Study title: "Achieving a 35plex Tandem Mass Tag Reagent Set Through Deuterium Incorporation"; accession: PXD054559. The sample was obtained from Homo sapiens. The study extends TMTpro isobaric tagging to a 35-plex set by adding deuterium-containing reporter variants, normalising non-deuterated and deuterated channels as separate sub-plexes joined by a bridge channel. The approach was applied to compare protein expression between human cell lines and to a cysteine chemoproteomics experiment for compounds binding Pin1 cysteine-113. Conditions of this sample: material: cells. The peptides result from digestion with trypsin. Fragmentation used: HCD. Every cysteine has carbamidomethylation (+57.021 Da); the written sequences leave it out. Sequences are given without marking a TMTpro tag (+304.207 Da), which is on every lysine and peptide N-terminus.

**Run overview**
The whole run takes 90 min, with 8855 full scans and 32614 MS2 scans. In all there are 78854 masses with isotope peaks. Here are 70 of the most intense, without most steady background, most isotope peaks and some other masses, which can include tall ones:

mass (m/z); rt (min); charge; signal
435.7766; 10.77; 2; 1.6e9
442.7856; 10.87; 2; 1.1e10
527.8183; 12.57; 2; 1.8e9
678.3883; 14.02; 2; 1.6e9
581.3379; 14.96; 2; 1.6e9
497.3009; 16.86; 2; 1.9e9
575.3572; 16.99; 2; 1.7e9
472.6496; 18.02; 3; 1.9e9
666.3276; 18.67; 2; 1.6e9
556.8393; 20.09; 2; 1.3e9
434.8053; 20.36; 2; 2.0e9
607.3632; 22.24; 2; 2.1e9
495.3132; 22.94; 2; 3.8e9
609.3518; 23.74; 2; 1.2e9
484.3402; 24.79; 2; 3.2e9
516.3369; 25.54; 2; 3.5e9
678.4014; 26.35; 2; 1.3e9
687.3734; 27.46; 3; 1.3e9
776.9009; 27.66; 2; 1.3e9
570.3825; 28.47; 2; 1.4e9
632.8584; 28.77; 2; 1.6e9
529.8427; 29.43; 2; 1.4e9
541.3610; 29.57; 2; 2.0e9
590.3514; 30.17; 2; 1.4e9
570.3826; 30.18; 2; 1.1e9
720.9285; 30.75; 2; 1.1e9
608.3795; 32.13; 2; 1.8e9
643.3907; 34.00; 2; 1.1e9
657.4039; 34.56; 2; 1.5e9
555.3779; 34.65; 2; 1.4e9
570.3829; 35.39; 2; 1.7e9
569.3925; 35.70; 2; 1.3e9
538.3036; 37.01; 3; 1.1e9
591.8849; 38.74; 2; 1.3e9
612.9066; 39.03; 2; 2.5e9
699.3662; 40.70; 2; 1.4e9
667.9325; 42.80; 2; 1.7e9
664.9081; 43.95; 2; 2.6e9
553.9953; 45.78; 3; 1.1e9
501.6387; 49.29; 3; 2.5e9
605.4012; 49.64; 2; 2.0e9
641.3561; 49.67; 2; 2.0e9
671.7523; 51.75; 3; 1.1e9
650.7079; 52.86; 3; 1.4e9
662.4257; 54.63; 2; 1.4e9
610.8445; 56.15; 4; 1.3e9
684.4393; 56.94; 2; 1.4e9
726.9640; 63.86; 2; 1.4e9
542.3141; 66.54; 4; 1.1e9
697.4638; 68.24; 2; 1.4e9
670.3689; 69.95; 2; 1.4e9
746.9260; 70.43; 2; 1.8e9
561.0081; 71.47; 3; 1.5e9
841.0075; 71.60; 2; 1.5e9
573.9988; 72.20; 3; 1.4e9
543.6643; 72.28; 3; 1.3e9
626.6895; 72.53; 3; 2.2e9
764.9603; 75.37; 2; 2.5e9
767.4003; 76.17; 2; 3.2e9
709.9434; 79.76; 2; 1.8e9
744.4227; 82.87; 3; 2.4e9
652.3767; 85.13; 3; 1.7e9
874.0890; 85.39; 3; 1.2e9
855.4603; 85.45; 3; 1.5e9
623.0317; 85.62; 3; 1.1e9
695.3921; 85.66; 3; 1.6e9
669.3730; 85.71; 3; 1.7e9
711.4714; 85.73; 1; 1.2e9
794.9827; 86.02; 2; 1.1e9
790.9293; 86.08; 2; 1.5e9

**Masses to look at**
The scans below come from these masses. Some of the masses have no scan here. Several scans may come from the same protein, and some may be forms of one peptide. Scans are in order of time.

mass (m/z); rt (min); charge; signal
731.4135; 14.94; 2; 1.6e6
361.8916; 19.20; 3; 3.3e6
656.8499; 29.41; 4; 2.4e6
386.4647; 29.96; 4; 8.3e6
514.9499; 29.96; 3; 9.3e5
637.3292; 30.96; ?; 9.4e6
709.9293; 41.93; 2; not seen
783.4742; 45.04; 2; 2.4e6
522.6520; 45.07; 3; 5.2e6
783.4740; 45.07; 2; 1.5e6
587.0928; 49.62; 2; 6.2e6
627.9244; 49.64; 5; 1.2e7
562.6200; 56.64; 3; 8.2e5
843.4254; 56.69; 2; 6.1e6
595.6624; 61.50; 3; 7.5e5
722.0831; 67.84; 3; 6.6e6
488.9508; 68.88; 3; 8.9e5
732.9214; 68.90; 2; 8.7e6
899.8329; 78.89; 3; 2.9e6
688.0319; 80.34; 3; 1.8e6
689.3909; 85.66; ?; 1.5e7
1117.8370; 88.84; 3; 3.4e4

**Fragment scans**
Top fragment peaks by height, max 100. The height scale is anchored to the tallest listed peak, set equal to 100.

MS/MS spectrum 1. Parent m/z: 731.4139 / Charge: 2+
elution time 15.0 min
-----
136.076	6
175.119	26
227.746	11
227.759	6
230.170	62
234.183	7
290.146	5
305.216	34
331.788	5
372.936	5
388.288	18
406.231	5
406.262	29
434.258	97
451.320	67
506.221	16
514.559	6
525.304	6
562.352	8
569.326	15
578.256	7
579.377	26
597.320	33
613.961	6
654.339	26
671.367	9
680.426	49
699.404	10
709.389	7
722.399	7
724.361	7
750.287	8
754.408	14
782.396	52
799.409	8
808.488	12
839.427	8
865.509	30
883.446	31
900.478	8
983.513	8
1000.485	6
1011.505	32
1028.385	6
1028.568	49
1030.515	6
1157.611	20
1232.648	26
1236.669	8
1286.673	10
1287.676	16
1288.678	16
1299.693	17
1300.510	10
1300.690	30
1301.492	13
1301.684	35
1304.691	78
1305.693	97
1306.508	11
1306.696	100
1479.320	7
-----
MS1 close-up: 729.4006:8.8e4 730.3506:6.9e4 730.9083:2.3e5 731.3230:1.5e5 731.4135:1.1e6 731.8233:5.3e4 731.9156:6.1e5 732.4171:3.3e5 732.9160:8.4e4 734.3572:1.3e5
Assigned peaks: b_1 at 434.258, y_1 at 451.320, b_4 at 782.396, y_3 at 680.426, y_6 at 1028.568, tag ion at 305.216, b_2 at 597.320, b_6 at 1011.505, b_5 at 883.446, y_5 at 865.509, a_1 at 406.262, y_2 at 579.377, b_3 at 654.339, a_2 at 569.326, a_4 at 754.408, y_4 at 808.488, y_2-NH3 at 562.352, a_6 at 983.513, precursor-H2O^2 at 722.399, imm Y at 136.076
Possible sequences: {"EYGQTQK": "99%"}

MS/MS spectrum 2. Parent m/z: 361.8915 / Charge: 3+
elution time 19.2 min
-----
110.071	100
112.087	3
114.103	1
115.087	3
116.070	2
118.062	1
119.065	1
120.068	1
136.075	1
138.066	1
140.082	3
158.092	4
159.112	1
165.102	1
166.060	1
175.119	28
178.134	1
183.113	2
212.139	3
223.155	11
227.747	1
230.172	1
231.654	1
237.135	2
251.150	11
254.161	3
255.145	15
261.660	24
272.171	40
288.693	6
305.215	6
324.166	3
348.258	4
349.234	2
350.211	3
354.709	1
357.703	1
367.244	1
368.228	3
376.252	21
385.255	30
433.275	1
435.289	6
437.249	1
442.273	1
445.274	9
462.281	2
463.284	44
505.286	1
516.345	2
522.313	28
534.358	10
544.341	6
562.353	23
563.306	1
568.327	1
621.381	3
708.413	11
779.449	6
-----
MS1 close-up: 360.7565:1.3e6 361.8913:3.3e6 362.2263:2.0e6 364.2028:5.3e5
Assigned peaks: imm H at 110.071, b_2 at 463.284, y_2 at 272.171, y_3 at 385.255, y_1 at 175.119, y_4 at 522.313, y_4^2 at 261.660, b_3 at 562.353, b_1 at 376.252, y_2-NH3 at 255.145, int HL at 251.150, y_6 at 708.413, int HL-CO at 223.155, a_3 at 534.358, b_2-H2O at 445.274, b_3-H2O at 544.341, a_2 at 435.289, tag ion at 305.215, a_1 at 348.258, y_1-NH3 at 158.092, imm R-NH3 at 112.087, y_5 at 621.381, int SVH at 324.166, b_4^2 at 350.211, y_3-NH3 at 368.228, y_2-H2O at 254.161, int VH at 237.135, y_4-NH3 at 505.286, y_3-H2O at 367.244, int SVHL at 437.249, y_6^2 at 354.709
Possible sequences: {"ASVHLPR": "99%"}

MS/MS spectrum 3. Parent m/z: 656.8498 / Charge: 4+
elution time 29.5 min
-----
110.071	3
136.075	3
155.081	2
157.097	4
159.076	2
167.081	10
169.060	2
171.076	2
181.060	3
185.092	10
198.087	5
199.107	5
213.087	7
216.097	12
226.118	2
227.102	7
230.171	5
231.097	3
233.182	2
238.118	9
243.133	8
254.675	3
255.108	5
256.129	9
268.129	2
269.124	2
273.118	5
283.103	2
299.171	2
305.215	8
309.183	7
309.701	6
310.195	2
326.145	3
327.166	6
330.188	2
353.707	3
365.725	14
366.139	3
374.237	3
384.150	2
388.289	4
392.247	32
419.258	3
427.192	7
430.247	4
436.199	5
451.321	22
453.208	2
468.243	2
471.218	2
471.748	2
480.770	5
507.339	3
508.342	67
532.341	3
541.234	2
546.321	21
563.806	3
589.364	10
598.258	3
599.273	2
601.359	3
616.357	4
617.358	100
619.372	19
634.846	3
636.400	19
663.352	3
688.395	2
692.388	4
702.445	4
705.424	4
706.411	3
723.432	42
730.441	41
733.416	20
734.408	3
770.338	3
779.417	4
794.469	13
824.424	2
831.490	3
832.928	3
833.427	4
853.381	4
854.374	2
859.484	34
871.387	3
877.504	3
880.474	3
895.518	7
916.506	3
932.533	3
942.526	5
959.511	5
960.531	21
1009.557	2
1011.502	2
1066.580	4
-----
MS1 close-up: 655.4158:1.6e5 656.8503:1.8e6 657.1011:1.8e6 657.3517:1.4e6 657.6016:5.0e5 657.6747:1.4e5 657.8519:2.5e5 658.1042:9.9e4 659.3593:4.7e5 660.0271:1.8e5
Assigned peaks: b_4 at 617.358, y_2 at 508.342, y_4 at 723.432, b_5 at 730.441, b_6 at 859.484, b_1 at 392.247, y_1 at 451.321, b_7 at 960.531, b_3 at 546.321, y_3 at 636.400, y_3-NH3 at 619.372, y_5 at 794.469, int SQ at 216.097, int PS at 185.092, a_4 at 589.364, int PS-H2O at 167.081, int PSA at 256.129, int PSA-H2O at 238.118, int LE at 243.133, tag ion at 305.215, y_6 at 895.518, int ET-H2O at 213.087, int PSAA at 327.166, int GSQ at 273.118, int SQ-H2O at 198.087, int TP at 199.107, int GSQ-H2O at 255.108, b_7-H2O at 942.526, y_8 at 1066.580, y_4-H2O at 705.424, y_15^2 13C at 833.427, int PS-CO at 157.097, a_5 at 702.445, a_6 at 831.490, y_15^2 at 832.928, y_4-NH3 at 706.411, int ET at 231.097, a_7 at 932.533, y_6-H2O at 877.504, y_2^2 at 254.675, y_4-NH3^2 at 353.707, int PGALE at 468.243, int PG at 155.081, y_15-NH3^2 at 824.424, y_7 at 1009.557, int PGA at 226.118, int SA at 159.076, int PSAAGS at 471.218
Possible sequences: {"SPGALETPSAAGSQGNTASQGK": "99%"}

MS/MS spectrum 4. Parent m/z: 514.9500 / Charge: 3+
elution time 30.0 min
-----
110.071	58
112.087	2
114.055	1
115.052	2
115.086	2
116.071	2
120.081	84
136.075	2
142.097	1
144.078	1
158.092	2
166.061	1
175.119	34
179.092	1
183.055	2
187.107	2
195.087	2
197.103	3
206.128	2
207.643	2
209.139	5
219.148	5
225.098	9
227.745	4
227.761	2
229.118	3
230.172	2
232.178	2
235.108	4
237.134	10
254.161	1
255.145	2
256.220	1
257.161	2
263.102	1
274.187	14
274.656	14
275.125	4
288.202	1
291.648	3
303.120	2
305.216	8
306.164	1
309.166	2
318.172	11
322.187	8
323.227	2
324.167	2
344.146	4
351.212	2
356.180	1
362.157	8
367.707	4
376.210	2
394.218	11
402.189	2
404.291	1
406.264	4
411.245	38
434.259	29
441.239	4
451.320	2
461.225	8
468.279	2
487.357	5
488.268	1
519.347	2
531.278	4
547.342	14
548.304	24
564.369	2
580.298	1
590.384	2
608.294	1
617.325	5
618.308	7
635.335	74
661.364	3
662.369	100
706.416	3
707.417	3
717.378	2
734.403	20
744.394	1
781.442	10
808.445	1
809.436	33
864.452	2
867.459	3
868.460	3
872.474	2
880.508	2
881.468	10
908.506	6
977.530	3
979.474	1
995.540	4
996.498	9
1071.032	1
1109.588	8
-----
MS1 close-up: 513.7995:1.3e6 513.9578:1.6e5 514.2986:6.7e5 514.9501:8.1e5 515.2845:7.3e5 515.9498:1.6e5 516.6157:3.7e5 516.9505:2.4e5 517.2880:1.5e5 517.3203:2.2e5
Assigned peaks: b_3 at 662.369, imm F at 120.081, y_5 at 635.335, imm H at 110.071, y_3 at 411.245, y_1 at 175.119, b_4 at 809.436, b_1 at 434.259, y_4 at 548.304, y_6 at 734.403, y_4^2 at 274.656, y_2 at 274.187, b_2 at 547.342, y_5^2 at 318.172, y_3-NH3 at 394.218, a_4 at 781.442, y_7 at 881.468, int HV at 237.134, int SH at 225.098, y_8 at 996.498, tag ion at 305.216, int SHH at 362.157, y_9 at 1109.588, int VSHH at 461.225, y_5-NH3 at 618.308, b_5 at 908.506, int HV-CO at 209.139, y_5-H2O at 617.325, int HH at 275.125, int SHH-H2O at 344.146, a_1 at 406.264, y_6^2 at 367.707, b_6 at 995.540, y_7^2 at 441.239, int DF-CO at 235.108, y_4-NH3 at 531.278, int LD at 229.118, b_6-H2O at 977.530, int SH-CO at 197.103, y_1-NH3 at 158.092, y_6-NH3 at 717.378, a_2 at 519.347, y_3^2 at 206.128, int VSH at 324.167, imm R-NH3 at 112.087, y_5-H2O^2 at 309.166, a_5 at 880.508, int VS at 187.107, y_7-NH3 at 864.452, y_2-NH3 at 257.161, y_8-NH3 at 979.474, int DF at 263.102
Possible sequences: {"ELDFVSHHVR": "99%"}

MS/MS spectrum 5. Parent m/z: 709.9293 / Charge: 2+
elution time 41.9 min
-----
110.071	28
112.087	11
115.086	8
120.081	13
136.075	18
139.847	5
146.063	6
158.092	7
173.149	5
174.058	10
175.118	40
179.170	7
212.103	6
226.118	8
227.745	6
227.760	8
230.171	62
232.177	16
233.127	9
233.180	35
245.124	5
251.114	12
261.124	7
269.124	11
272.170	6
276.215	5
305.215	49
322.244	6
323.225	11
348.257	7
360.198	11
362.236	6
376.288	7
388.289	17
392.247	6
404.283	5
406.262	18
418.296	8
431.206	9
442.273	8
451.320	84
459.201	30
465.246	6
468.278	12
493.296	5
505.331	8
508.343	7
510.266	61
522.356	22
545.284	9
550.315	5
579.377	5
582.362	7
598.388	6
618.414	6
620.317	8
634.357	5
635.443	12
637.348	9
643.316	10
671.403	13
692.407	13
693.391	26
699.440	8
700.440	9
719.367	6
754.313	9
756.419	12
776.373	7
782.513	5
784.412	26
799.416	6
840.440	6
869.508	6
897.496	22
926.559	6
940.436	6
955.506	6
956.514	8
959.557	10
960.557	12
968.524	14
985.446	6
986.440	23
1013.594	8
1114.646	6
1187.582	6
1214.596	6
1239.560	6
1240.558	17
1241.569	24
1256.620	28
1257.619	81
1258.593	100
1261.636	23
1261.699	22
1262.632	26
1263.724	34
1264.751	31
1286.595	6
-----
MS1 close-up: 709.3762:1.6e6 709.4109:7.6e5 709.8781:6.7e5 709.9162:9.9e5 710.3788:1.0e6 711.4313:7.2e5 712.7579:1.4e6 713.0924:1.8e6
Assigned peaks: y_1 at 451.320, tag ion at 305.215, b_5 at 784.412, b_6 at 897.496, y_2 at 522.356, b_1 at 406.262, b_7 at 968.524, imm F at 120.081, y_3 at 635.443, a_5 at 756.419, b_4 at 637.348, y_2-NH3 at 505.331, y_7 at 1013.594, y_3-NH3 at 618.414, a_6 at 869.508, y_6 at 926.559, b_2 at 493.296, y_4 at 782.513
Possible sequences: {"TSSGFLAK": "99%"}

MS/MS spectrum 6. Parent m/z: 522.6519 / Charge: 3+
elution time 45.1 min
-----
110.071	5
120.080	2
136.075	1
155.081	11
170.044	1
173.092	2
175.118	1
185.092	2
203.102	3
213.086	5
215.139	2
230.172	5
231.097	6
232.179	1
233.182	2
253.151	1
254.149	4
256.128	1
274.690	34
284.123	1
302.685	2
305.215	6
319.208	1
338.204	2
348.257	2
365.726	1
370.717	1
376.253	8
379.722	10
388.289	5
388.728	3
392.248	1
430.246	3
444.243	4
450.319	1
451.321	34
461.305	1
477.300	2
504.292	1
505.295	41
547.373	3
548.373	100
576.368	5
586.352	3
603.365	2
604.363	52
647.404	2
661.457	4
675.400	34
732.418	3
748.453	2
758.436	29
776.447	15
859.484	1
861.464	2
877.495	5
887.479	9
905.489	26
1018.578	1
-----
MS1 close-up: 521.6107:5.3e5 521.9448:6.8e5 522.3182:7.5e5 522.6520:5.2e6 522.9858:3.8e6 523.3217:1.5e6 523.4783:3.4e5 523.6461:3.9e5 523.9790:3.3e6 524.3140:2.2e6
Assigned peaks: y_2 at 548.373, b_3 at 604.363, b_2 at 505.295, y_1 at 451.321, b_4 at 675.400, y_2^2 at 274.690, b_5-H2O at 758.436, b_6 at 905.489, b_5 at 776.447, int AT-H2O at 155.081, b_6-H2O at 887.479, b_1 at 376.253, tag ion at 305.215, int TE at 231.097, a_6 at 877.495, int TE-H2O at 213.086, a_3 at 576.368, y_3 at 661.457, int TE-CO at 203.102, b_3-H2O at 586.352, a_2 at 477.300, a_5 at 748.453, a_1 at 348.257, a_4 at 647.404, int AT at 173.092, b_7 at 1018.578
Possible sequences: {"AEVATELPK": "99%"}

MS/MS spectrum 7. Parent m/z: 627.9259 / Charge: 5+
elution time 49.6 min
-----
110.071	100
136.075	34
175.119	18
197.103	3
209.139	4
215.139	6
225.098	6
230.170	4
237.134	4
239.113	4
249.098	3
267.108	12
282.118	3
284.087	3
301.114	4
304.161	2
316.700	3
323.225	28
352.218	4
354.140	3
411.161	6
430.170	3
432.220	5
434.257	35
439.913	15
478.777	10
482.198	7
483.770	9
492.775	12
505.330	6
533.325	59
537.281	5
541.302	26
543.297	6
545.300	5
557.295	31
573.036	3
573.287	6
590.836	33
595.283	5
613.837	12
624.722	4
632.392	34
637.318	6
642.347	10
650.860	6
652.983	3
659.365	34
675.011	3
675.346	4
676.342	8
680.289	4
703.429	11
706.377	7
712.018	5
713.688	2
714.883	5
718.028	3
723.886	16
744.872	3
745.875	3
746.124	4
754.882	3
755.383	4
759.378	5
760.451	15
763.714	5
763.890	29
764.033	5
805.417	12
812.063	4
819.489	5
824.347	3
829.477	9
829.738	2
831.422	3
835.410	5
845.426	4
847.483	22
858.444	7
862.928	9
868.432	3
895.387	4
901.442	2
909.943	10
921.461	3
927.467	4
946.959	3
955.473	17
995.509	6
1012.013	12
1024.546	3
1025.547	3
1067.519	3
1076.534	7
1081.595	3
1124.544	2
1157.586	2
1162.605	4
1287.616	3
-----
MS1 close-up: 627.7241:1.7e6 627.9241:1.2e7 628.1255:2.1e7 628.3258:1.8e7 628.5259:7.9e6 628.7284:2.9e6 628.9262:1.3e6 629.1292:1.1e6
Assigned peaks: imm H at 110.071, b_2 at 533.325, b_1 at 434.257, imm Y at 136.075, b_3 at 632.392, b_8^2 at 557.295, b_12^2 at 763.890, b_6 at 847.483, y_1 at 175.119, b_5 at 760.451, b_9^2 at 613.837, int HE at 267.108, b_7^2 at 492.775, b_4 at 703.429, b_14^2 at 909.943, b_10^2 at 642.347, b_6-H2O at 829.477, b_7-H2O^2 at 483.770, b_11^2 at 706.377, a_2 at 505.330, int SH at 225.098, int GSHE at 411.161, a_6 at 819.489, int HV-CO at 209.139, b_12-NH3^2 at 755.383, b_13^2 at 845.426, int HV at 237.134, int GQD at 301.114, int HE-CO at 239.113, y_9-NH3 at 1162.605, int GSH at 282.118, int SH-CO at 197.103, int HE-H2O at 249.098, int SHE at 354.140, b_12-H2O^2 at 754.882, int YEH at 430.170
Possible sequences: {"EVVAGSHELGQDYEHVTMLQERFR picked at isotope +1": "90%"}

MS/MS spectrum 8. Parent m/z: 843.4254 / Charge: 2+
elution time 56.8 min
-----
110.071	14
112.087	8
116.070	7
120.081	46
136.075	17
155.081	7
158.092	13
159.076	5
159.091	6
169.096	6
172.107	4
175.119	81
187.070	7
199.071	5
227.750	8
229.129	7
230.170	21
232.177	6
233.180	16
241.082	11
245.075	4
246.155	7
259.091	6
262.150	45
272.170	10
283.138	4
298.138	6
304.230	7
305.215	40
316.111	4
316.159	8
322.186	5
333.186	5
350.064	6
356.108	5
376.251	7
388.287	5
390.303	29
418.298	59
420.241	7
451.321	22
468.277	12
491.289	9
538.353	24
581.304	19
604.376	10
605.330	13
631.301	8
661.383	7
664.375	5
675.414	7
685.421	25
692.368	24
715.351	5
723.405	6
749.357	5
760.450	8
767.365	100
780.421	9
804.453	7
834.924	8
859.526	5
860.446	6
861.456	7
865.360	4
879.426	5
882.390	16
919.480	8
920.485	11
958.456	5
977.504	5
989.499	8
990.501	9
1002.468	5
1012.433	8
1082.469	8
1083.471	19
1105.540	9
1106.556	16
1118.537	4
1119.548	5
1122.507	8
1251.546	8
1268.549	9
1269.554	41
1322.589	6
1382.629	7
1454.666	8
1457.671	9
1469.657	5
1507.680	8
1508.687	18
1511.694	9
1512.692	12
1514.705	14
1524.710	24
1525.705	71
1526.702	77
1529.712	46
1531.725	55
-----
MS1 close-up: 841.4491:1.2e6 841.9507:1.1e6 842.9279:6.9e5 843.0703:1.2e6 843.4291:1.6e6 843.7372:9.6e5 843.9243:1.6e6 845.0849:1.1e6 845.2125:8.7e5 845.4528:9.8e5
Assigned peaks: y_7 at 767.365, y_1 at 175.119, b_1 at 418.298, imm F at 120.081, tag ion at 305.215, a_1 at 390.303, y_5 at 581.304, y_8 at 882.390, y_1-NH3 at 158.092, b_2 at 604.376, y_11 at 1268.549, b_7 at 1105.540, b_5 at 919.480, y_3-NH3 at 316.159, imm R-NH3 at 112.087, y_10 at 1082.469, b_3 at 675.414, y_2-NH3 at 229.129, b_4 at 804.453, y_2 at 246.155, imm W at 159.091, y_7-H2O at 749.357, y_3 at 333.186, int AED at 316.111, y_8-NH3 at 865.360
Possible sequences: {"LWAEDGEFTSAR": "99%"}
Likely interfering peptide: AM[Oxidation]LSGPGQFAENETNEVNFR, charge 3, m/z 844.41; its peaks: y_2 at 322.186, b_5 at 780.421, y_7 at 879.426, y_9 at 1122.507, y_11 at 1322.589, y_12 at 1469.657

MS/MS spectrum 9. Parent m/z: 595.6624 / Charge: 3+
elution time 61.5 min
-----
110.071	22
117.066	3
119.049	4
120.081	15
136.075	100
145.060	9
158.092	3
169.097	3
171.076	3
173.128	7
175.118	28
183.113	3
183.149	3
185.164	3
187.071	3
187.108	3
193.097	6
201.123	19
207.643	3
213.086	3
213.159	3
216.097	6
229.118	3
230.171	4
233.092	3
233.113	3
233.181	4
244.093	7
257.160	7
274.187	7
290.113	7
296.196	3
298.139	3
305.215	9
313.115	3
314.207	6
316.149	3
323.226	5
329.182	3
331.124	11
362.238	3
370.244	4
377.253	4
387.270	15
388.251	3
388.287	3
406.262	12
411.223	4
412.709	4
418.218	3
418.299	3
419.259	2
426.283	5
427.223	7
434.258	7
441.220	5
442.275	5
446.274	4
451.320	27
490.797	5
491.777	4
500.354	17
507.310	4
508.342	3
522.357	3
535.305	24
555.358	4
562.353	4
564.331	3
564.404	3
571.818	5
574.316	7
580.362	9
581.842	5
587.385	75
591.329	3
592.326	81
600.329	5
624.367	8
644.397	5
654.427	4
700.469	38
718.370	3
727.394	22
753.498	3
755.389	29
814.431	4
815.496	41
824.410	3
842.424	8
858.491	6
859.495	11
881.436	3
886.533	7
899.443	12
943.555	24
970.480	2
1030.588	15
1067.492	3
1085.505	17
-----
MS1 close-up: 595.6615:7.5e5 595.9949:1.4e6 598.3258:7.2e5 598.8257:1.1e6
Assigned peaks: imm Y at 136.075, b_3 at 592.326, y_5 at 587.385, y_7 at 815.496, y_6 at 700.469, b_4 at 755.389, y_1 at 175.118, y_9 at 943.555, b_2 at 535.305, a_4 at 727.394, int IS at 201.123, y_4 at 500.354, b_8 at 1085.505, y_10 at 1030.588, y_3 at 387.270, b_6 at 899.443, b_1 at 406.262, int SGAD at 331.124, int SG at 145.060, tag ion at 305.215, b_5 at 842.424, int IS-CO at 173.128, y_2-NH3 at 257.160, int GAD at 244.093, b_3-H2O at 574.316, y_2 at 274.187, y_8 at 886.533, int SGA at 216.097, int ISI at 314.207, y_3-NH3 at 370.244, a_5 at 814.431, a_2 at 507.310, int DI at 229.118, y_1-NH3 at 158.092, int IV-CO at 185.164, int DIS at 316.149, int DIS-H2O at 298.139, int IV at 213.159, int SG-CO at 117.066, a_3 at 564.331, int ISI-H2O at 296.196, b_8-H2O at 1067.492, int EG at 187.071, b_5-H2O at 824.410, int IS-H2O at 183.113, b_6-H2O at 881.436, b_7 at 970.480
Possible sequences: {"TEGYSGADISIIVR": "99%"}

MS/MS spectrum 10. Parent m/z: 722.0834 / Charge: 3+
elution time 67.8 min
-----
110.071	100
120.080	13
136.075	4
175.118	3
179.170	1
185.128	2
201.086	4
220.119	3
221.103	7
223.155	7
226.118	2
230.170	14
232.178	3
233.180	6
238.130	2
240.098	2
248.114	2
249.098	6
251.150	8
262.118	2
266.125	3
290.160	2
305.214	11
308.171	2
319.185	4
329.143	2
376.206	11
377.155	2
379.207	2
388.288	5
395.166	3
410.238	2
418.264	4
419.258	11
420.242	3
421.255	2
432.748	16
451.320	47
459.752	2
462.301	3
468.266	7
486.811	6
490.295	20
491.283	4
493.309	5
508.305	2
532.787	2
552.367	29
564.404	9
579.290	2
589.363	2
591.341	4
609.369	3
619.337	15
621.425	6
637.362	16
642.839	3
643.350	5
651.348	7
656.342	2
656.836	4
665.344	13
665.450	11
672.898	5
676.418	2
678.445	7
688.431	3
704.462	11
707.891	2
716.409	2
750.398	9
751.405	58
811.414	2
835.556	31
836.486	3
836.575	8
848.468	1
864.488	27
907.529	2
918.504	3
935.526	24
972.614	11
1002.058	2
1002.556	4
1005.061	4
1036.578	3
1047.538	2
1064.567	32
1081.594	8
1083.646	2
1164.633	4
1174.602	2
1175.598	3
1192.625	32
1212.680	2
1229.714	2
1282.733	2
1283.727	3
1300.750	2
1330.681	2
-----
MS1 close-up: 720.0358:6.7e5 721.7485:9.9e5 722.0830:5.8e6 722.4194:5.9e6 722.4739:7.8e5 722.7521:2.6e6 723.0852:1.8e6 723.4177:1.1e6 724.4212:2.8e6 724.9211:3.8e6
Assigned peaks: imm H at 110.071, b_4 at 751.405, y_1 at 451.320, b_7 at 1064.567, b_8 at 1192.625, y_5 at 835.556, y_2 at 552.367, b_5 at 864.488, b_6 at 935.526, b_2 at 490.295, b_3 at 637.362, imm F at 120.080, b_9^2 at 665.344, y_4-H2O at 704.462, tag ion at 305.214, y_3 at 665.450, b_1 at 419.258, y_6 at 972.614, b_11^2 at 750.398, int HL at 251.150, int HL-CO at 223.155, y_6^2 at 486.811, int AE at 201.086, a_8 at 1164.633, b_9-NH3^2 at 656.836, b_8-NH3 at 1175.598, b_6-NH3 at 918.504, int EQH at 395.166, a_3 at 609.369, y_9-NH3 at 1283.727, int QH at 266.125, a_7 at 1036.578, a_2 at 462.301, y_7-NH3 at 1083.646, b_7-NH3 at 1047.538, b_9-H2O^2 at 656.342, int HLG at 308.171, int FN at 262.118, y_9 at 1300.750, y_8 at 1229.714, a_6 at 907.529, int HLGL at 421.255, int QHL at 379.207, y_8-NH3 at 1212.680, precursor-NH3^3 at 716.409, int AEQ at 329.143, y_9-H2O at 1282.733, int QH-CO at 238.130, int LA at 185.128, int EQH-H2O at 377.155
Possible sequences: {"NAFNLAEQHLGLTK": "99%"}

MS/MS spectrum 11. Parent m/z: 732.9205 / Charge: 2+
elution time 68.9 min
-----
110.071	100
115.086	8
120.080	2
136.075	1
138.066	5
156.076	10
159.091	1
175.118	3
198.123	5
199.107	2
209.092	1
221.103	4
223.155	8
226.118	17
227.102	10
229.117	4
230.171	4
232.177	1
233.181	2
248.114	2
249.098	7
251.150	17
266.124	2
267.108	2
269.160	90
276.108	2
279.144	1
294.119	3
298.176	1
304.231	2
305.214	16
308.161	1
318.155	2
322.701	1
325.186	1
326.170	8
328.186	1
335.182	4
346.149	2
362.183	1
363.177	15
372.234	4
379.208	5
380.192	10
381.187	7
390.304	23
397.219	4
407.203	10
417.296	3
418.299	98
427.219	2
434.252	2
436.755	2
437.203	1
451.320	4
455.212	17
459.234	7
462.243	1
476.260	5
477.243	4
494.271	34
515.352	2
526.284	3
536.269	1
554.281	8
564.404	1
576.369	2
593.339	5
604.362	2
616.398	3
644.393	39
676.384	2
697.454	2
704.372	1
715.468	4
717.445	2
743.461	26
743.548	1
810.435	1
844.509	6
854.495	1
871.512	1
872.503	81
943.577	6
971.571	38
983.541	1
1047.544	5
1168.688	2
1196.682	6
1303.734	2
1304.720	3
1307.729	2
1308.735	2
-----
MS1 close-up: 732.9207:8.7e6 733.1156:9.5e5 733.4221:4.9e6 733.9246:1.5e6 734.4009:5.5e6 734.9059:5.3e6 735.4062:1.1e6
Assigned peaks: imm H at 110.071, b_1 at 418.299, y_2 at 269.160, b_5 at 872.503, b_3 at 644.393, b_6 at 971.571, y_4 at 494.271, b_4 at 743.461, a_1 at 390.304, y_2-H2O at 251.150, int PQ at 226.118, int PEVE at 455.212, tag ion at 305.214, int PQH at 363.177, y_3-NH3 at 380.192, int PE at 227.102, int PEV at 326.170, int PEVEV at 554.281, a_5 at 844.509, a_6 at 943.577, b_8 at 1196.682, y_4-H2O at 476.260, int PQ-CO at 198.123, y_5 at 593.339, y_3-H2O at 379.208, y_9 at 1047.544, int EV at 229.117, a_4 at 715.468, y_4-NH3 at 477.243, y_3 at 397.219, a_3 at 616.398, int QH at 266.124, int PE-CO at 199.107, b_2 at 515.352, a_8 at 1168.688, int VEV at 328.186, int VPQH at 462.243, int VPQ at 325.186, b_5-H2O at 854.495, y_6-H2O at 704.372, int PE-H2O at 209.092, int PEV-H2O at 308.161
Possible sequences: {"LPEVEVPQHL": "99%"}

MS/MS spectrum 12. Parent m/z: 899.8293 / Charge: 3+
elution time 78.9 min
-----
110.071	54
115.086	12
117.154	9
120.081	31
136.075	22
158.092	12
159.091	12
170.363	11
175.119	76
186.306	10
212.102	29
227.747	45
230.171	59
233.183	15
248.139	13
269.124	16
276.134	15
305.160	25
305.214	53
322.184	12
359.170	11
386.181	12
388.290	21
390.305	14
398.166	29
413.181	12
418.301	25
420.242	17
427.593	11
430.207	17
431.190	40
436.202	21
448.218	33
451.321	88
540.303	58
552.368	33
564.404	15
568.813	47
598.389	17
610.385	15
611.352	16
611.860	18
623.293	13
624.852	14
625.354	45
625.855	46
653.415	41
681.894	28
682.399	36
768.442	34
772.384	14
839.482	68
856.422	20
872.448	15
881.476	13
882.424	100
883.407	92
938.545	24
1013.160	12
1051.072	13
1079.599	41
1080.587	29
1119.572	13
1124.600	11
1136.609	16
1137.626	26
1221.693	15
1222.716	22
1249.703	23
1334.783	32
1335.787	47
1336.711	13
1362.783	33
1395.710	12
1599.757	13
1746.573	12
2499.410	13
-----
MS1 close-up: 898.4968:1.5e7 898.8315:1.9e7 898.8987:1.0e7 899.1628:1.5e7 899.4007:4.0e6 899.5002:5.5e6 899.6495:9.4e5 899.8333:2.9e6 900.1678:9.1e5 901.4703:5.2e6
Assigned peaks: y_1 at 451.321, y_5 at 839.482, b_6^2 at 540.303, tag ion at 305.214, b_7^2 at 568.813, a_9 13C at 1335.787, b_8^2 13C at 625.855, b_8^2 at 625.354, y_3 at 653.415, b_6 at 1079.599, b_9^2 13C at 682.399, y_4 at 768.442, y_2 at 552.368, b_9 at 1362.783, a_9 at 1334.783, imm F at 120.081, int PNGE at 398.166, b_9^2 at 681.894, y_6 at 938.545, b_8 at 1249.703, y_5^2 at 420.242, int PNG at 269.124, b_7 at 1136.609, imm W at 159.091, y_8 at 1124.600
Possible sequences: {"RVWFADGILPNGEVADTTK": "99%"}

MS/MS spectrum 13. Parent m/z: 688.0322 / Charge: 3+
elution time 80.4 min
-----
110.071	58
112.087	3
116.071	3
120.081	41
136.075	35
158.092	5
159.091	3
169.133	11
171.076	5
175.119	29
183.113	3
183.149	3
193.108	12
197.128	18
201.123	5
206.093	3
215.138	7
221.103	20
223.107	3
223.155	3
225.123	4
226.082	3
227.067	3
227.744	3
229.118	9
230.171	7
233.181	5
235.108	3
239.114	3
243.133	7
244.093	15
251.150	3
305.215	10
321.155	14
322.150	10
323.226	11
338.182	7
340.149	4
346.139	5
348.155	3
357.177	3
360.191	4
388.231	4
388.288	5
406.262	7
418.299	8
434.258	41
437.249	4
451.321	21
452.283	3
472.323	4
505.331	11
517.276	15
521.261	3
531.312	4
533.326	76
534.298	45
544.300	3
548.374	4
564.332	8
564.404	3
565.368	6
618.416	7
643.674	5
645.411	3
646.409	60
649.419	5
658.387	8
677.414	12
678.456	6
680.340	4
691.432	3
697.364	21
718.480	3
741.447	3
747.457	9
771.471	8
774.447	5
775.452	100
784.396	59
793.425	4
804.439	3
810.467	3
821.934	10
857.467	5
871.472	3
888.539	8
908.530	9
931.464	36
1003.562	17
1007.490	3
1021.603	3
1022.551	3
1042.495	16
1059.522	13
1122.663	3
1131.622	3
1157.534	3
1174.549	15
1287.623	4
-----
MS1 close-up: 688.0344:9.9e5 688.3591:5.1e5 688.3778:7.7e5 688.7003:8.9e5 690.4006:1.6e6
Assigned peaks: b_4 at 775.452, b_2 at 533.326, b_3 at 646.409, y_6 at 784.396, y_4 at 534.298, b_1 at 434.258, imm F at 120.081, y_7 at 931.464, imm Y at 136.075, y_1 at 175.119, y_5 at 697.364, int PV at 197.128, b_6 at 1003.562, y_8-NH3 at 1042.495, y_9 at 1174.549, int DQ at 244.093, y_4-NH3 at 517.276, y_2-NH3 at 321.155, y_8 at 1059.522, int PV-CO at 169.133, a_2 at 505.331, tag ion at 305.215, a_4 at 747.457, int ID at 229.118, b_5 at 888.539, int IE-CO at 215.138, y_2 at 338.182, a_3 at 618.416, int IE at 243.133, a_1 at 406.262, int ID-CO at 201.123, y_1-NH3 at 158.092, int IE-H2O at 225.123, y_3 at 437.249, int YPV at 360.191, y_10 at 1287.623, y_5-NH3 at 680.340, int SYP at 348.155, imm R-NH3 at 112.087, b_7 at 1131.622, int IDQ at 357.177, y_9-NH3 at 1157.534, y_8-H2O^2 at 521.261, int FS at 235.108
Possible sequences: {"EVIEIDQFSYPVYR": "99%"}

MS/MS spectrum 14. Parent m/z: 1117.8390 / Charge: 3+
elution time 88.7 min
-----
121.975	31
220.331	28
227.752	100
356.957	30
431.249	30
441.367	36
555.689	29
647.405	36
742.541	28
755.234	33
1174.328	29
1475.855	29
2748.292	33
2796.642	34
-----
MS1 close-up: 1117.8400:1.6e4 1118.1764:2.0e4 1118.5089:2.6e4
Assigned peaks: none made
Possible sequences: no reliable match

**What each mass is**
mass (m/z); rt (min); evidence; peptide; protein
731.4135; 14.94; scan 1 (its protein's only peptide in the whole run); EYGQTQK; BCKDHB (rests on one peptide)
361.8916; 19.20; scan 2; ASVHLPR; CHD1L
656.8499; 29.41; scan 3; SPGALETPSAAGSQGNTASQGK; PALM2AKAP2
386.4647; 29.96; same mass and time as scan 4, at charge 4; ELDFVSHHVR; NUCB1
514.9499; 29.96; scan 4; ELDFVSHHVR; NUCB1
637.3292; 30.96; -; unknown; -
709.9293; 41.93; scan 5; TSSGFLAK; ZFYVE16
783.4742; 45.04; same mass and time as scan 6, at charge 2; AEVATELPK; CHD1L
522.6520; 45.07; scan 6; AEVATELPK; CHD1L
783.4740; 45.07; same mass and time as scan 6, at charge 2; AEVATELPK; CHD1L
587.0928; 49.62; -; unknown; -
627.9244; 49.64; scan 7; EVVAGSHELGQDYEHVTMLQERFR picked at isotope +1; SPTBN1
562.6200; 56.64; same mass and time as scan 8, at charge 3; LWAEDGEFTSAR; PALM2AKAP2
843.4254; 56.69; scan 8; LWAEDGEFTSAR; PALM2AKAP2
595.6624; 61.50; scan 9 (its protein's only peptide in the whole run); TEGYSGADISIIVR; VPS4A (rests on one peptide)
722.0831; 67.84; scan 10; NAFNLAEQHLGLTK; SPTBN1
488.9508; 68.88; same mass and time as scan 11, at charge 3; LPEVEVPQHL; NUCB1
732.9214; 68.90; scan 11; LPEVEVPQHL; NUCB1
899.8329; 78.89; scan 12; RVWFADGILPNGEVADTTK; ZFYVE16
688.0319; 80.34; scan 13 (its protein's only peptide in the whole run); EVIEIDQFSYPVYR; RCBTB1 (rests on one peptide)
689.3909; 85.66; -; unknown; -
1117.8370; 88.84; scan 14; unknown; -

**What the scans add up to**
- Scans 2 and 6: 2 peptides of Chromodomain-helicase-DNA-binding protein 1-like (CHD1L, Q86WJ1). These scans cover residues 264-272 and 836-842 of its 897 residues.
- Scans 3 and 8: 2 peptides of PALM2-AKAP2 fusion protein (PALM2AKAP2, Q9Y2D5). These scans cover residues 624-645 and 661-672 of its 1103 residues.
- Scans 4 and 11: 2 peptides of Nucleobindin-1 (NUCB1, Q02818). These scans cover residues 88-97 and 452-461 of its 461 residues.
- Scans 5 and 12: 2 peptides of Zinc finger FYVE domain-containing protein 16 (ZFYVE16, Q7Z3T8). These scans cover residues 869-887 and 1329-1336 of its 1539 residues.
- Scans 7 and 10: 2 peptides of Spectrin beta chain, non-erythrocytic 1 (SPTBN1, Q01082). These scans cover residues 236-249 and 1718-1741 of its 2364 residues.